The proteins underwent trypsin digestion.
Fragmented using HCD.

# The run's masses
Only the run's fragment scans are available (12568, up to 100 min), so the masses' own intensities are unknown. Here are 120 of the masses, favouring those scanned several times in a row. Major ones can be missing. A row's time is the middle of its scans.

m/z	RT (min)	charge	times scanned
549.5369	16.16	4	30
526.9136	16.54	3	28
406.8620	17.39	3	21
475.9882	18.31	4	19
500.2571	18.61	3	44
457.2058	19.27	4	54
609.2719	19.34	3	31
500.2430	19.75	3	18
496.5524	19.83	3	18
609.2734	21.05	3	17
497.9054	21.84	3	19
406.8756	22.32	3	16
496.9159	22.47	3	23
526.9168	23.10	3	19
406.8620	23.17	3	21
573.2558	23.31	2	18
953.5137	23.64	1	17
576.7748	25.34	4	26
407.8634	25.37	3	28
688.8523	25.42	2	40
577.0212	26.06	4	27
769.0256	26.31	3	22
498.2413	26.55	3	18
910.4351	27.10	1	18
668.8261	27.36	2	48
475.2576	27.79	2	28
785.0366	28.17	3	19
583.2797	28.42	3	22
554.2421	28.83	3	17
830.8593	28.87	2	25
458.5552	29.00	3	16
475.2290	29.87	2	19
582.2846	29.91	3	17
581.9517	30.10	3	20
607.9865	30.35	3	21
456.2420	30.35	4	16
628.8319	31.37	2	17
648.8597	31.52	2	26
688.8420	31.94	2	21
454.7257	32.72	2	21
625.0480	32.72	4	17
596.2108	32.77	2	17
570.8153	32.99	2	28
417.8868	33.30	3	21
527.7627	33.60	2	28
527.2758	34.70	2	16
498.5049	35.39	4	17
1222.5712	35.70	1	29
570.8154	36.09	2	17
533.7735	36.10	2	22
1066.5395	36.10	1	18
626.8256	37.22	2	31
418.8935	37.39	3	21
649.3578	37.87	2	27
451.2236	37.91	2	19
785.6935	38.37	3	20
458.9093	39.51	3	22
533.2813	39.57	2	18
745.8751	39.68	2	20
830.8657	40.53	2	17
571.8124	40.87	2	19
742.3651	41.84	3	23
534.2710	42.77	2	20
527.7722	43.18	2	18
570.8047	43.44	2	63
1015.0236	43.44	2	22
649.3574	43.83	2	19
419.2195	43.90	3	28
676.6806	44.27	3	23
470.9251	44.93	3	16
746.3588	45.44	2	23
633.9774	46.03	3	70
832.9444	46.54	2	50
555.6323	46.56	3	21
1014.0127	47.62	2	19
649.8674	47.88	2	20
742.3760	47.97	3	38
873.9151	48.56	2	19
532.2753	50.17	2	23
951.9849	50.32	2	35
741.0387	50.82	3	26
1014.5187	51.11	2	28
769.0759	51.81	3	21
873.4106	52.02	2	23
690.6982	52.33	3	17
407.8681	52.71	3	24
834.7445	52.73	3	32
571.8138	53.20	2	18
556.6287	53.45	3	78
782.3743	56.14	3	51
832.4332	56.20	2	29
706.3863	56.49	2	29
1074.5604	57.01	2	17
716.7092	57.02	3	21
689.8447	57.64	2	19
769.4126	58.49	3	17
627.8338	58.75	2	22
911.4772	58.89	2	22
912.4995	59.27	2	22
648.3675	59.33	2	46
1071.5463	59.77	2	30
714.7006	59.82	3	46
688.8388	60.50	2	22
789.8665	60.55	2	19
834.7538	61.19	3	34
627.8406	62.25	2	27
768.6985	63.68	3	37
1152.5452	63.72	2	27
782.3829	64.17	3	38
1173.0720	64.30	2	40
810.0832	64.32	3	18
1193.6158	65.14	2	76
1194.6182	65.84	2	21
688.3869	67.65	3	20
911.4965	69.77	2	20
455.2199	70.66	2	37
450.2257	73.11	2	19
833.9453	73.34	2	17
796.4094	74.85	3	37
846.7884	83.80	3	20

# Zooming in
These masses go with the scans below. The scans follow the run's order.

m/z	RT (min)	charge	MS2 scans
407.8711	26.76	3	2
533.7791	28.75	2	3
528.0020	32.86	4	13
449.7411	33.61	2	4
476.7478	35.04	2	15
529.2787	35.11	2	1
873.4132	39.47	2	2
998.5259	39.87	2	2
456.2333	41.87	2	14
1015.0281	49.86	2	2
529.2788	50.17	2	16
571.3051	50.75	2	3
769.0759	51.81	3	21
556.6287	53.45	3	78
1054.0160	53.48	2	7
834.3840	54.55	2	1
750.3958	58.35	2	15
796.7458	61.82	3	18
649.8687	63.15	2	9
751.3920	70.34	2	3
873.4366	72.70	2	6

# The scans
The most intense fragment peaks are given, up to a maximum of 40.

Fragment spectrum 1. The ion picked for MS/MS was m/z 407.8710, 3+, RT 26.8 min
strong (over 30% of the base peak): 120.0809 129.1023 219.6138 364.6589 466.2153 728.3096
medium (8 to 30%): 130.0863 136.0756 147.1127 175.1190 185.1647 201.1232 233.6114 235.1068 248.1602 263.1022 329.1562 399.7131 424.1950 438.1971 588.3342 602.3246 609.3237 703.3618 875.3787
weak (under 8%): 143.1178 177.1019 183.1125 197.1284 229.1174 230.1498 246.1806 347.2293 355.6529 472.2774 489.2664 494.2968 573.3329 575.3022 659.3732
Peak assignments: 120.0809 [imm. F], 129.1023 [y1-H2O], 130.0863 [y1-NH3], 147.1127 [y1], 183.1125 [int. VT-H2O], 201.1232 [int. VT], 230.1498 [y2-H2O], 233.6114 [b3^2], 235.1068 [int. FD-CO], 248.1602 [y2], 263.1022 [int. FD], 329.1562 [b2], 347.2293 [y3], 355.6529 [b5-H2O^2], 364.6589 [b5^2], 438.1971 [b6^2], 466.2153 [b3], 494.2968 [y4], 609.3237 [y5], 728.3096 [b5], 875.3787 [b6]
Sequence: [+57.0215]-RDHFDFVTK, more likely than not, 70%

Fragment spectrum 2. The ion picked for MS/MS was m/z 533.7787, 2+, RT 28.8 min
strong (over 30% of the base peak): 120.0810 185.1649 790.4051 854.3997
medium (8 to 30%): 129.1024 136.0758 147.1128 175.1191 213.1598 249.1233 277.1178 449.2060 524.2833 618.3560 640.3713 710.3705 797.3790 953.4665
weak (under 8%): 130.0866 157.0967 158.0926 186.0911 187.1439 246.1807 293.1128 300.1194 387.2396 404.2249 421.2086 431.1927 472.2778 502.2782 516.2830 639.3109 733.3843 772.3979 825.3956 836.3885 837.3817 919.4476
Peak assignments: 129.1024 [int. VG-CO], 136.0758 [imm. Y], 157.0967 [int. VG], 158.0926 [y1-NH3], 175.1191 [y1], 185.1649 [a2], 213.1598 [b2], 524.2833 [y4], 639.3109 [y5], 797.3790 [y7], 836.3885 [y8-H2O], 837.3817 [y8-NH3], 854.3997 [y8], 953.4665 [y9]
Sequence: LVGGTDSYVR, almost certain, 99%

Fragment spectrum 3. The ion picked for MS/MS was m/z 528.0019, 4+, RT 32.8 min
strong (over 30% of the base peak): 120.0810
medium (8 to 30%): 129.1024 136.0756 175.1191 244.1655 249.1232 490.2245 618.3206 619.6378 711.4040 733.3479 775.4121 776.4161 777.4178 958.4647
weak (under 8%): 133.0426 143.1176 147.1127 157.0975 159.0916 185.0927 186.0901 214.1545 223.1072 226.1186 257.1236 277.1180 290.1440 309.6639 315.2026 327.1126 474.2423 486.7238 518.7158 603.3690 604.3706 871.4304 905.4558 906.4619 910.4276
Peak assignments: 120.0810 [imm. F], 175.1191 [y1], 257.1236 [int. ANA], 290.1440 [y2], 309.6639 [y5^2], 474.2423 [y8^2], 490.2245 [b4], 618.3206 [y5], 733.3479 [y6], 910.4276 [b17^2]
Sequence: [+57.0215]-FGVEMIGANADTIDKAEDR, less likely, 30%

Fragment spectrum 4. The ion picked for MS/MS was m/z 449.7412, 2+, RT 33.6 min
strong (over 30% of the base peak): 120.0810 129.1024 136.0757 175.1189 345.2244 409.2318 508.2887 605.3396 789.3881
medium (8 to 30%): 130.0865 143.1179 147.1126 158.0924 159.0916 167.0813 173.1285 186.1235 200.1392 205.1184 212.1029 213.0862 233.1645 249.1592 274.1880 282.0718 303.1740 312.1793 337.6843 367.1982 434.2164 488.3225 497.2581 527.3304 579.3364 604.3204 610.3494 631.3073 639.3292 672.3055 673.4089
Peak assignments: no ion series assigned
Sequence: no reliable match

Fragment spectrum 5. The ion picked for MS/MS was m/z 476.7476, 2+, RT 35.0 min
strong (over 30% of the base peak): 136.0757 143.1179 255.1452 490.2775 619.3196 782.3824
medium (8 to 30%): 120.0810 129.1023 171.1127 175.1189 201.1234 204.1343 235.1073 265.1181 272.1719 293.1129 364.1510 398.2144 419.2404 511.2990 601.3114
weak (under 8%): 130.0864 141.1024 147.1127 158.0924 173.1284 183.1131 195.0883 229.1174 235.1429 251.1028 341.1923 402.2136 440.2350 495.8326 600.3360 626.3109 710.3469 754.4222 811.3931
Peak assignments: 120.0810 [imm. F], 136.0757 [imm. Y], 143.1179 [a2], 158.0924 [y1-NH3], 171.1127 [b2], 175.1189 [y1], 255.1452 [y2-NH3], 265.1181 [int. YE-CO], 272.1719 [y2], 293.1129 [int. YE], 364.1510 [int. YEA], 402.2136 [y3-NH3], 419.2404 [y3], 490.2775 [y4], 601.3114 [y5-H2O], 619.3196 [y5], 782.3824 [y6]
Sequence: AVYEAFPR, almost certain, 99%

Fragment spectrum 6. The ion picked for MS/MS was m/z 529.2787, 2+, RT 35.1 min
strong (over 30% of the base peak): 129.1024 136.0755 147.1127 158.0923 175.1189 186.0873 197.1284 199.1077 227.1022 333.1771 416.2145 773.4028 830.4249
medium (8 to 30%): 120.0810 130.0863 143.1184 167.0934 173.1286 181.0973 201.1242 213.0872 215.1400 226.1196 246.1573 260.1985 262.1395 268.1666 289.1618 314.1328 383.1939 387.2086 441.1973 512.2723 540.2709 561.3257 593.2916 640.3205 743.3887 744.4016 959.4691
Peak assignments: 129.1024 [y1-H2O], 130.0863 [y1-NH3], 147.1127 [y1], 158.0923 [a2], 186.0873 [b2], 387.2086 [y7^2], 441.1973 [int. PDLD], 561.3257 [y5], 773.4028 [y7]
Sequence: [+57.0215]-AGVPDLDVSK, less likely, 35%

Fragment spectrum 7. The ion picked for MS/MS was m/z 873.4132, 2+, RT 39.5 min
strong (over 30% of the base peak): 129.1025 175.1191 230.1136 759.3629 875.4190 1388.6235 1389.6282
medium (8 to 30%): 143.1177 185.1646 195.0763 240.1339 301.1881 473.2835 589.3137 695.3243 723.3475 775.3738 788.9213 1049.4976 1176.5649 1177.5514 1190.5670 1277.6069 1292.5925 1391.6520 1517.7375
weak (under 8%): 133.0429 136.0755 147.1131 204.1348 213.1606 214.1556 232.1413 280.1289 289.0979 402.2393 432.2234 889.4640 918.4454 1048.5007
Peak assignments: 133.0429 [imm. C(cam)], 175.1191 [y1], 230.1136 [b2], 589.3137 [y4], 775.3738 [y6], 1048.5007 [y8], 1176.5649 [y9], 1388.6235 [y11]
Sequence: TQKPDQC[+57.0215]LGEWIDR, almost certain, 99%

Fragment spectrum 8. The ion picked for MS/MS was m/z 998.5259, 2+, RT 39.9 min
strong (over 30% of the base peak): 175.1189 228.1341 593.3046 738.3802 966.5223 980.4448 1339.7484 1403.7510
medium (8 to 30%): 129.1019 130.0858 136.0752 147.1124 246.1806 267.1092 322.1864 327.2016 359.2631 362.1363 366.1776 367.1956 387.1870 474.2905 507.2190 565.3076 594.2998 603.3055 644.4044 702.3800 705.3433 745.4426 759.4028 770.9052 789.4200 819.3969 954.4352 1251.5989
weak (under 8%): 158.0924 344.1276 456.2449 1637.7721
Peak assignments: 129.1019 [y1-H2O], 130.0858 [y1-NH3], 147.1124 [y1], 228.1341 [b2], 246.1806 [y2], 327.2016 [b3], 359.2631 [y3], 366.1776 [int. VEH], 387.1870 [int. TGID], 456.2449 [b4], 474.2905 [y4], 565.3076 [a5], 593.3046 [b5], 644.4044 [y6], 702.3800 [y13^2], 705.3433 [b13^2], 745.4426 [y7], 770.9052 [y14^2], 789.4200 [b7], 819.3969 [b15^2], 966.5223 [precursor-CH4SO^2], 1251.5989 [b11], 1339.7484 [y13-CH4SO], 1403.7510 [y13], 1637.7721 [b15]
Sequence: VQVEHPVSEM[+15.9949]VTGIDIVK, almost certain, 99%

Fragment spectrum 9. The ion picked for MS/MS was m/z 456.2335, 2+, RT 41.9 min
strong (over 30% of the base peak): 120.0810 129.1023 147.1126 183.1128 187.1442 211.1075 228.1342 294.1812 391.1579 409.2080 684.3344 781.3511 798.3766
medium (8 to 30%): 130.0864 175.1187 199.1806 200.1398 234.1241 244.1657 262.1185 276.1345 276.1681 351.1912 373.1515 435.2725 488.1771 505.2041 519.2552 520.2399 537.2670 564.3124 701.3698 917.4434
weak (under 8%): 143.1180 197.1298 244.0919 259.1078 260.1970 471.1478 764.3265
Peak assignments: 120.0810 [imm. F], 129.1023 [y1-H2O], 130.0864 [y1-NH3], 147.1126 [y1], 200.1398 [a2], 211.1075 [b2-NH3], 228.1342 [b2], 234.1241 [int. NF-CO], 244.0919 [int. QD], 262.1185 [int. NF], 276.1345 [int. FQ], 276.1681 [y2-H2O], 294.1812 [y2], 391.1579 [int. FQD], 409.2080 [y3], 505.2041 [int. NFQD], 519.2552 [y4-H2O], 520.2399 [y4-NH3], 537.2670 [y4], 684.3344 [y5], 781.3511 [y6-NH3], 798.3766 [y6]
Sequence: LNFQDFK, almost certain, 99%

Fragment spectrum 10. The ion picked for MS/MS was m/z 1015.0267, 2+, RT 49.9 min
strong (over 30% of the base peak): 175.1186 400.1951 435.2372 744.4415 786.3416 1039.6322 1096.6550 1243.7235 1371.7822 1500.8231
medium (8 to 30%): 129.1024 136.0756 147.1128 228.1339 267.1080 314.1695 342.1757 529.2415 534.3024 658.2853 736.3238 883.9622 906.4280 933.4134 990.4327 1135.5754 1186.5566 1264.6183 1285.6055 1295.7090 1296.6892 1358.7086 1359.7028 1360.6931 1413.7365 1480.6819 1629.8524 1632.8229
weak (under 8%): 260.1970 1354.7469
Peak assignments: 136.0756 [imm. Y], 175.1186 [y1], 267.1080 [int. HE], 400.1951 [b3], 435.2372 [y3], 529.2415 [b4], 534.3024 [y4], 658.2853 [b5], 744.4415 [y6], 786.3416 [b6], 883.9622 [y15^2], 933.4134 [b7], 990.4327 [b8], 1039.6322 [y9], 1096.6550 [y10], 1186.5566 [b10], 1243.7235 [y11], 1354.7469 [y12-NH3], 1371.7822 [y12], 1500.8231 [y13], 1629.8524 [y14]
Sequence: VYHEEQFGPVVPIVPYR, almost certain, 98%

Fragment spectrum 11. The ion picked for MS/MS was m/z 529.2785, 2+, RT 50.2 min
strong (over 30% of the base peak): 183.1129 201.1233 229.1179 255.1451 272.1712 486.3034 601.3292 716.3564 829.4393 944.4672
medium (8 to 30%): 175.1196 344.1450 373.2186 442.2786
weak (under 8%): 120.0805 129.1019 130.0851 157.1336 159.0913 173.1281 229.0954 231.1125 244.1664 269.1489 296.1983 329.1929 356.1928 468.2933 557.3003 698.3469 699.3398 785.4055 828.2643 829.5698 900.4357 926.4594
Peak assignments: 175.1196 [y1], 201.1233 [a2], 229.1179 [b2], 255.1451 [y2-NH3], 272.1712 [y2], 698.3469 [y6-H2O], 716.3564 [y6], 829.4393 [y7], 926.4594 [y8-H2O], 944.4672 [y8]
Sequence: LDLSELDPR, almost certain, 99%

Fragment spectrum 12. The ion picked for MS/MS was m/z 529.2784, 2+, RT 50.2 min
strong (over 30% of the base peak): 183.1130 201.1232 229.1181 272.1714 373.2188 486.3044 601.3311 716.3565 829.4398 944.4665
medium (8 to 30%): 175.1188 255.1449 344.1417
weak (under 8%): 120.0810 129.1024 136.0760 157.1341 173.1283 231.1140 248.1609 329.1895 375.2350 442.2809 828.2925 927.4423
Same precursor as scan 11 and at about the same time. The peaks in common include scan 11's b2, y1, y2, y6, y7 and y8.
Peak assignments: 175.1188 [y1], 201.1232 [a2], 229.1181 [b2], 255.1449 [y2-NH3], 272.1714 [y2], 716.3565 [y6], 829.4398 [y7], 927.4423 [y8-NH3], 944.4665 [y8]
Sequence: LDLSELDPR, almost certain, 99%

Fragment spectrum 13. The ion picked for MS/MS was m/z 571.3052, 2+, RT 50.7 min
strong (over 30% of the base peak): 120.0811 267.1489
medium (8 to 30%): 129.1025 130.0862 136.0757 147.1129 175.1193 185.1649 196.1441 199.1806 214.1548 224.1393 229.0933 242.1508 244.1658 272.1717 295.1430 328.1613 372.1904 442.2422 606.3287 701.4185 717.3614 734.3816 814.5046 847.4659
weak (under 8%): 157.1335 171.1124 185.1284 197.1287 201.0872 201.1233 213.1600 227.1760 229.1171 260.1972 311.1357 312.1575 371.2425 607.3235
Peak assignments: 120.0811 [imm. F], 129.1025 [y1-H2O], 130.0862 [y1-NH3], 147.1129 [y1], 214.1548 [int. LQ-CO], 242.1508 [int. LQ], 244.1658 [y2], 267.1489 [a2], 295.1430 [b2], 606.3287 [y6], 607.3235 [b5], 717.3614 [y7-NH3], 734.3816 [y7], 847.4659 [y8]
Sequence: FFLQAGSFPK, almost certain, 99%

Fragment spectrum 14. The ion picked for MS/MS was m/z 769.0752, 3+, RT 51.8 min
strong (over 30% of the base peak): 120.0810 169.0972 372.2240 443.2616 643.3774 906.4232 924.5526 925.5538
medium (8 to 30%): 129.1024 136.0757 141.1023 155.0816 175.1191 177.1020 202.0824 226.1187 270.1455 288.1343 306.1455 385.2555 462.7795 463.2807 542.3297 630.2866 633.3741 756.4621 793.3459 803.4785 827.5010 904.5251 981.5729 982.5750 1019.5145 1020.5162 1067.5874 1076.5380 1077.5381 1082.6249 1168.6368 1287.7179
Peak assignments: 120.0810 [imm. F], 129.1024 [y1-H2O], 136.0757 [imm. Y], 141.1023 [int. PA-CO], 155.0816 [int. GP], 169.0972 [int. PA], 226.1187 [b2-H2O], 288.1343 [int. GFT-H2O], 306.1455 [int. GFT], 372.2240 [y4], 443.2616 [y5], 462.7795 [y10^2], 463.2807 [y10^2 13C], 542.3297 [y6], 630.2866 [b6], 643.3774 [y7], 756.4621 [y8], 793.3459 [b7], 827.5010 [y9], 924.5526 [y10], 925.5538 [y10 13C], 981.5729 [y11], 982.5750 [y11 13C], 1019.5145 [b9], 1020.5162 [b9 13C], 1076.5380 [b10], 1077.5381 [b10 13C], 1082.6249 [y12]
Sequence: KDSQGNYIIGFTGPALTVAPGAK, almost certain, 99%

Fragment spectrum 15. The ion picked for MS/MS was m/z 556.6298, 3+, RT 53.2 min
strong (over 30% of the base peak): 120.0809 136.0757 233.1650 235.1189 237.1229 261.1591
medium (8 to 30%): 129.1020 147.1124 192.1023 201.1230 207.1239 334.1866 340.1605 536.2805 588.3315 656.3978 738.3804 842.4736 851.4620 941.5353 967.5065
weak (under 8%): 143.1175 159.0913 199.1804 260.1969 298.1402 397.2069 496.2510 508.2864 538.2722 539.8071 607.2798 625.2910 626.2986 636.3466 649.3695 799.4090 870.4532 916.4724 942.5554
Peak assignments: 129.1020 [y1-H2O], 136.0757 [imm. Y], 147.1124 [y1], 159.0913 [imm. W], 237.1229 [a2], 260.1969 [y2], 298.1402 [int. PEA], 334.1866 [int. PHV], 397.2069 [int. PEAV], 539.8071 [y9^2], 588.3315 [y10^2], 656.3978 [y6], 842.4736 [y7], 941.5353 [y8]
Sequence: TYDIPHVWPEAVLK, almost certain, 99%

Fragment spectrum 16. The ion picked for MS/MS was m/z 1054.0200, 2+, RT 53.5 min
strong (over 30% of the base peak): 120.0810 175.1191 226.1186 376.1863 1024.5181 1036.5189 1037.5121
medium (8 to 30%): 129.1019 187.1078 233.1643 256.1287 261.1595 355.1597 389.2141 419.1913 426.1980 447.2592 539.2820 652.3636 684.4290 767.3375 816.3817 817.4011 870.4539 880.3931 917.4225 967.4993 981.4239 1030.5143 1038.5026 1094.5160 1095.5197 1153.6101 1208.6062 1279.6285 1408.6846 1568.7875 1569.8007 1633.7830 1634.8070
Peak assignments: 120.0810 [imm. F], 129.1019 [y1-H2O], 233.1643 [a2], 261.1595 [b2], 355.1597 [int. PQE], 376.1863 [b3], 389.2141 [y3], 426.1980 [int. PQEA], 539.2820 [int. PQEAL], 652.3636 [int. PQEALI], 816.3817 [y7-CH4SO], 981.4239 [y8], 1030.5143 [y9-CH4SO], 1094.5160 [y9], 1095.5197 [y9 13C], 1568.7875 [y14-CH4SO]
Sequence: FLDVPQEALITTM[+15.9949]QDNQK, highly likely, 90%

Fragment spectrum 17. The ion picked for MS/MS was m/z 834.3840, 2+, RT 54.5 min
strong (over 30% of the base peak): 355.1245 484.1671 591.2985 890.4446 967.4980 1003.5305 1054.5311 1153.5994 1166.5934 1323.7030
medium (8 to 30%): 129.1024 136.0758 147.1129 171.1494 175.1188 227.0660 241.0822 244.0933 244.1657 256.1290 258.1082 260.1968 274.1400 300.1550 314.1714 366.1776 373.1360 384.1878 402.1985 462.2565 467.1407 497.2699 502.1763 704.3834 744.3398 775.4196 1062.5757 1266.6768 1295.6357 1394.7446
Peak assignments: 129.1024 [y1-H2O], 136.0758 [imm. Y], 147.1129 [y1], 227.0660 [b2-H2O], 244.0933 [int. DQ], 258.1082 [int. QE], 260.1968 [y2], 300.1550 [int. IDA], 314.1714 [int. AIE], 355.1245 [b3-H2O], 373.1360 [b3], 462.2565 [y4], 484.1671 [b4-H2O], 502.1763 [b4], 591.2985 [y5], 704.3834 [y6], 775.4196 [y7], 890.4446 [y8], 1003.5305 [y9], 1166.5934 [y10], 1295.6357 [y11]
Sequence: EDQEYIDAIESDIK, almost certain, 99%
Probably co-isolated: SSVAGIVSPAYSNFIR [z=2] - 175.1188 [y1], 274.1400 [b3], 402.1985 [b5], 967.4980 [y8], 1054.5311 [y9], 1153.5994 [y10], 1266.6768 [y11], 1323.7030 [y12], 1394.7446 [y13]

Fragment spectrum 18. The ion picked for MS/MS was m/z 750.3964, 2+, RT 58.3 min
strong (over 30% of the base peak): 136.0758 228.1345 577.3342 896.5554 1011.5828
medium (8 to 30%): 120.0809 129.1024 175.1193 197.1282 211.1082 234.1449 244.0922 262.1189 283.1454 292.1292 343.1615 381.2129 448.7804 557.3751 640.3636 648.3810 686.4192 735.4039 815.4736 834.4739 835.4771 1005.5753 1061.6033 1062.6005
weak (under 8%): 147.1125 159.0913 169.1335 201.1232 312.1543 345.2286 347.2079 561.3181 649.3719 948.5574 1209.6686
Peak assignments: 120.0809 [imm. F], 129.1024 [y1-H2O], 136.0758 [imm. Y], 147.1125 [y1], 169.1335 [int. PV-CO], 197.1282 [int. PV], 228.1345 [int. GGL], 234.1449 [y2], 262.1189 [int. FGG], 292.1292 [b3], 381.2129 [y3], 577.3342 [y5], 735.4039 [y7], 834.4739 [y8], 1061.6033 [y11]
Sequence: AGYFGGLVSAPVFSK, almost certain, 99%

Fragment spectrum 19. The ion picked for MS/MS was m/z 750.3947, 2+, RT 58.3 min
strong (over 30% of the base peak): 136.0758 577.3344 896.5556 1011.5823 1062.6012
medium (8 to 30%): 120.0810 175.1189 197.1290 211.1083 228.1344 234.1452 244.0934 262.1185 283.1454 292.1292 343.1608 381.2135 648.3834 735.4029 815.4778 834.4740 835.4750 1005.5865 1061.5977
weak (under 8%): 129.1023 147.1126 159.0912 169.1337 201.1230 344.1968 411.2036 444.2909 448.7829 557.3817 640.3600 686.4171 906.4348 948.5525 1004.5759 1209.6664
The same precursor as scan 18 and at about the same time. Recurring here: that scan's b3, y1, y2, y3, y5, y7, y8 and y11.
Peak assignments: 120.0810 [imm. F], 129.1023 [y1-H2O], 136.0758 [imm. Y], 147.1126 [y1], 169.1337 [int. PV-CO], 197.1290 [int. PV], 228.1344 [int. GGL], 234.1452 [y2], 262.1185 [int. FGG], 292.1292 [b3], 344.1968 [int. PVF], 381.2135 [y3], 577.3344 [y5], 735.4029 [y7], 834.4740 [y8], 1004.5759 [y10], 1061.5977 [y11]
Sequence: AGYFGGLVSAPVFSK, almost certain, 99%

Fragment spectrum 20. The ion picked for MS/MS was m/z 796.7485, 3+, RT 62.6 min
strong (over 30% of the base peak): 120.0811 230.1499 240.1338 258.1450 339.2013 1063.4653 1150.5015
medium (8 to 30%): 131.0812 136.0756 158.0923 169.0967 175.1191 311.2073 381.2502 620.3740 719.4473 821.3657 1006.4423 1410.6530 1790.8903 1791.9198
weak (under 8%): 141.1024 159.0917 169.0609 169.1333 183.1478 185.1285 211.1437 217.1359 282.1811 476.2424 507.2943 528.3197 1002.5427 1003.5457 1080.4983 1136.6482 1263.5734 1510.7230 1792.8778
Peak assignments: no ion series assigned
Sequence: no peptide assigned

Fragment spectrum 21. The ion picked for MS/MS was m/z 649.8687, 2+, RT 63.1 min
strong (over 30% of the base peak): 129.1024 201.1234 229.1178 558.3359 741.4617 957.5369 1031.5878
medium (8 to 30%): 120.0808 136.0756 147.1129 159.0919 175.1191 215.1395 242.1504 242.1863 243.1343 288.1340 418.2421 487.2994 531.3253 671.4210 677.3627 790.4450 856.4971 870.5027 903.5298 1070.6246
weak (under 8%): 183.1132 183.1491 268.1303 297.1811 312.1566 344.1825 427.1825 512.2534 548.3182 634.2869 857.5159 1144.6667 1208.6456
Peak assignments: 175.1191 [y1], 201.1234 [a2], 229.1178 [b2], 856.4971 [y8], 957.5369 [y9], 1070.6246 [y10]
Sequence: DILTGVTVVEPR, more likely than not, 70%

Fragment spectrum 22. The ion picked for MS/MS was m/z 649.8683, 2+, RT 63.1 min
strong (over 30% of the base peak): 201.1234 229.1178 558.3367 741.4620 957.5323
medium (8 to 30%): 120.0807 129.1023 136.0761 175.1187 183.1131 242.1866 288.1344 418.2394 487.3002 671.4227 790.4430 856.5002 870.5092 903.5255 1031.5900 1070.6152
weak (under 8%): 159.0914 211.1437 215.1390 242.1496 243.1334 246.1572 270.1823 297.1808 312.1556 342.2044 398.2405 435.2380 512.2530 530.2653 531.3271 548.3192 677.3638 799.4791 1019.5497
Peak assignments: 175.1187 [y1], 201.1234 [a2], 229.1178 [b2], 342.2044 [b3], 799.4791 [y7], 856.5002 [y8], 957.5323 [y9], 1070.6152 [y10]
Sequence: DILTGVTVVEPR, more likely than not, 65%

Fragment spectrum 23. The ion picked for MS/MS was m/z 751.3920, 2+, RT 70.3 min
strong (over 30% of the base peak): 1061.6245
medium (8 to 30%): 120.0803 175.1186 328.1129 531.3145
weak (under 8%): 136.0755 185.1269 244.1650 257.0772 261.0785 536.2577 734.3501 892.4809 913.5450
Peak assignments: no ion series assigned
Sequence: unassigned

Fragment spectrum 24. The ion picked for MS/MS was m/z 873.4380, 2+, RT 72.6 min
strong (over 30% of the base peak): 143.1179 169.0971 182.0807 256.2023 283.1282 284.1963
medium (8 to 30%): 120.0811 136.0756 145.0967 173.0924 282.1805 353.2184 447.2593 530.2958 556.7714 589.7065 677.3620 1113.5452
Peak assignments: 120.0811 [imm. F], 136.0756 [imm. Y], 182.0807 [y1], 283.1282 [y2], 447.2593 [b4]
Sequence: VTFVGFENVENVKTY, about even, 60%

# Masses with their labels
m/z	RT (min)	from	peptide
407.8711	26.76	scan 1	[+57.0215]-RDHFDFVTK (uncertain)
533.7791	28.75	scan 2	LVGGTDSYVR
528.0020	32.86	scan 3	[+57.0215]-FGVEMIGANADTIDKAEDR (only a guess)
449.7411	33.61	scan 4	not assigned
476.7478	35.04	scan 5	AVYEAFPR
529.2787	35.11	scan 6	[+57.0215]-AGVPDLDVSK (only a guess)
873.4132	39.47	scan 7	TQKPDQC[+57.0215]LGEWIDR
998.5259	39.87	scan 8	VQVEHPVSEM[+15.9949]VTGIDIVK
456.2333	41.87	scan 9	LNFQDFK
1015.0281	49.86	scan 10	VYHEEQFGPVVPIVPYR
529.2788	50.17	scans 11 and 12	LDLSELDPR
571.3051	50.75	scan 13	FFLQAGSFPK
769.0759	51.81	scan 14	KDSQGNYIIGFTGPALTVAPGAK
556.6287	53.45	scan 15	TYDIPHVWPEAVLK
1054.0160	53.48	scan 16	FLDVPQEALITTM[+15.9949]QDNQK
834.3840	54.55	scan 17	EDQEYIDAIESDIK
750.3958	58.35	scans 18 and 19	AGYFGGLVSAPVFSK
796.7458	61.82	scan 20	not assigned
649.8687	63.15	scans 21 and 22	DILTGVTVVEPR (uncertain)
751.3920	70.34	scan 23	not assigned
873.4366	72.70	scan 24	VTFVGFENVENVKTY (uncertain)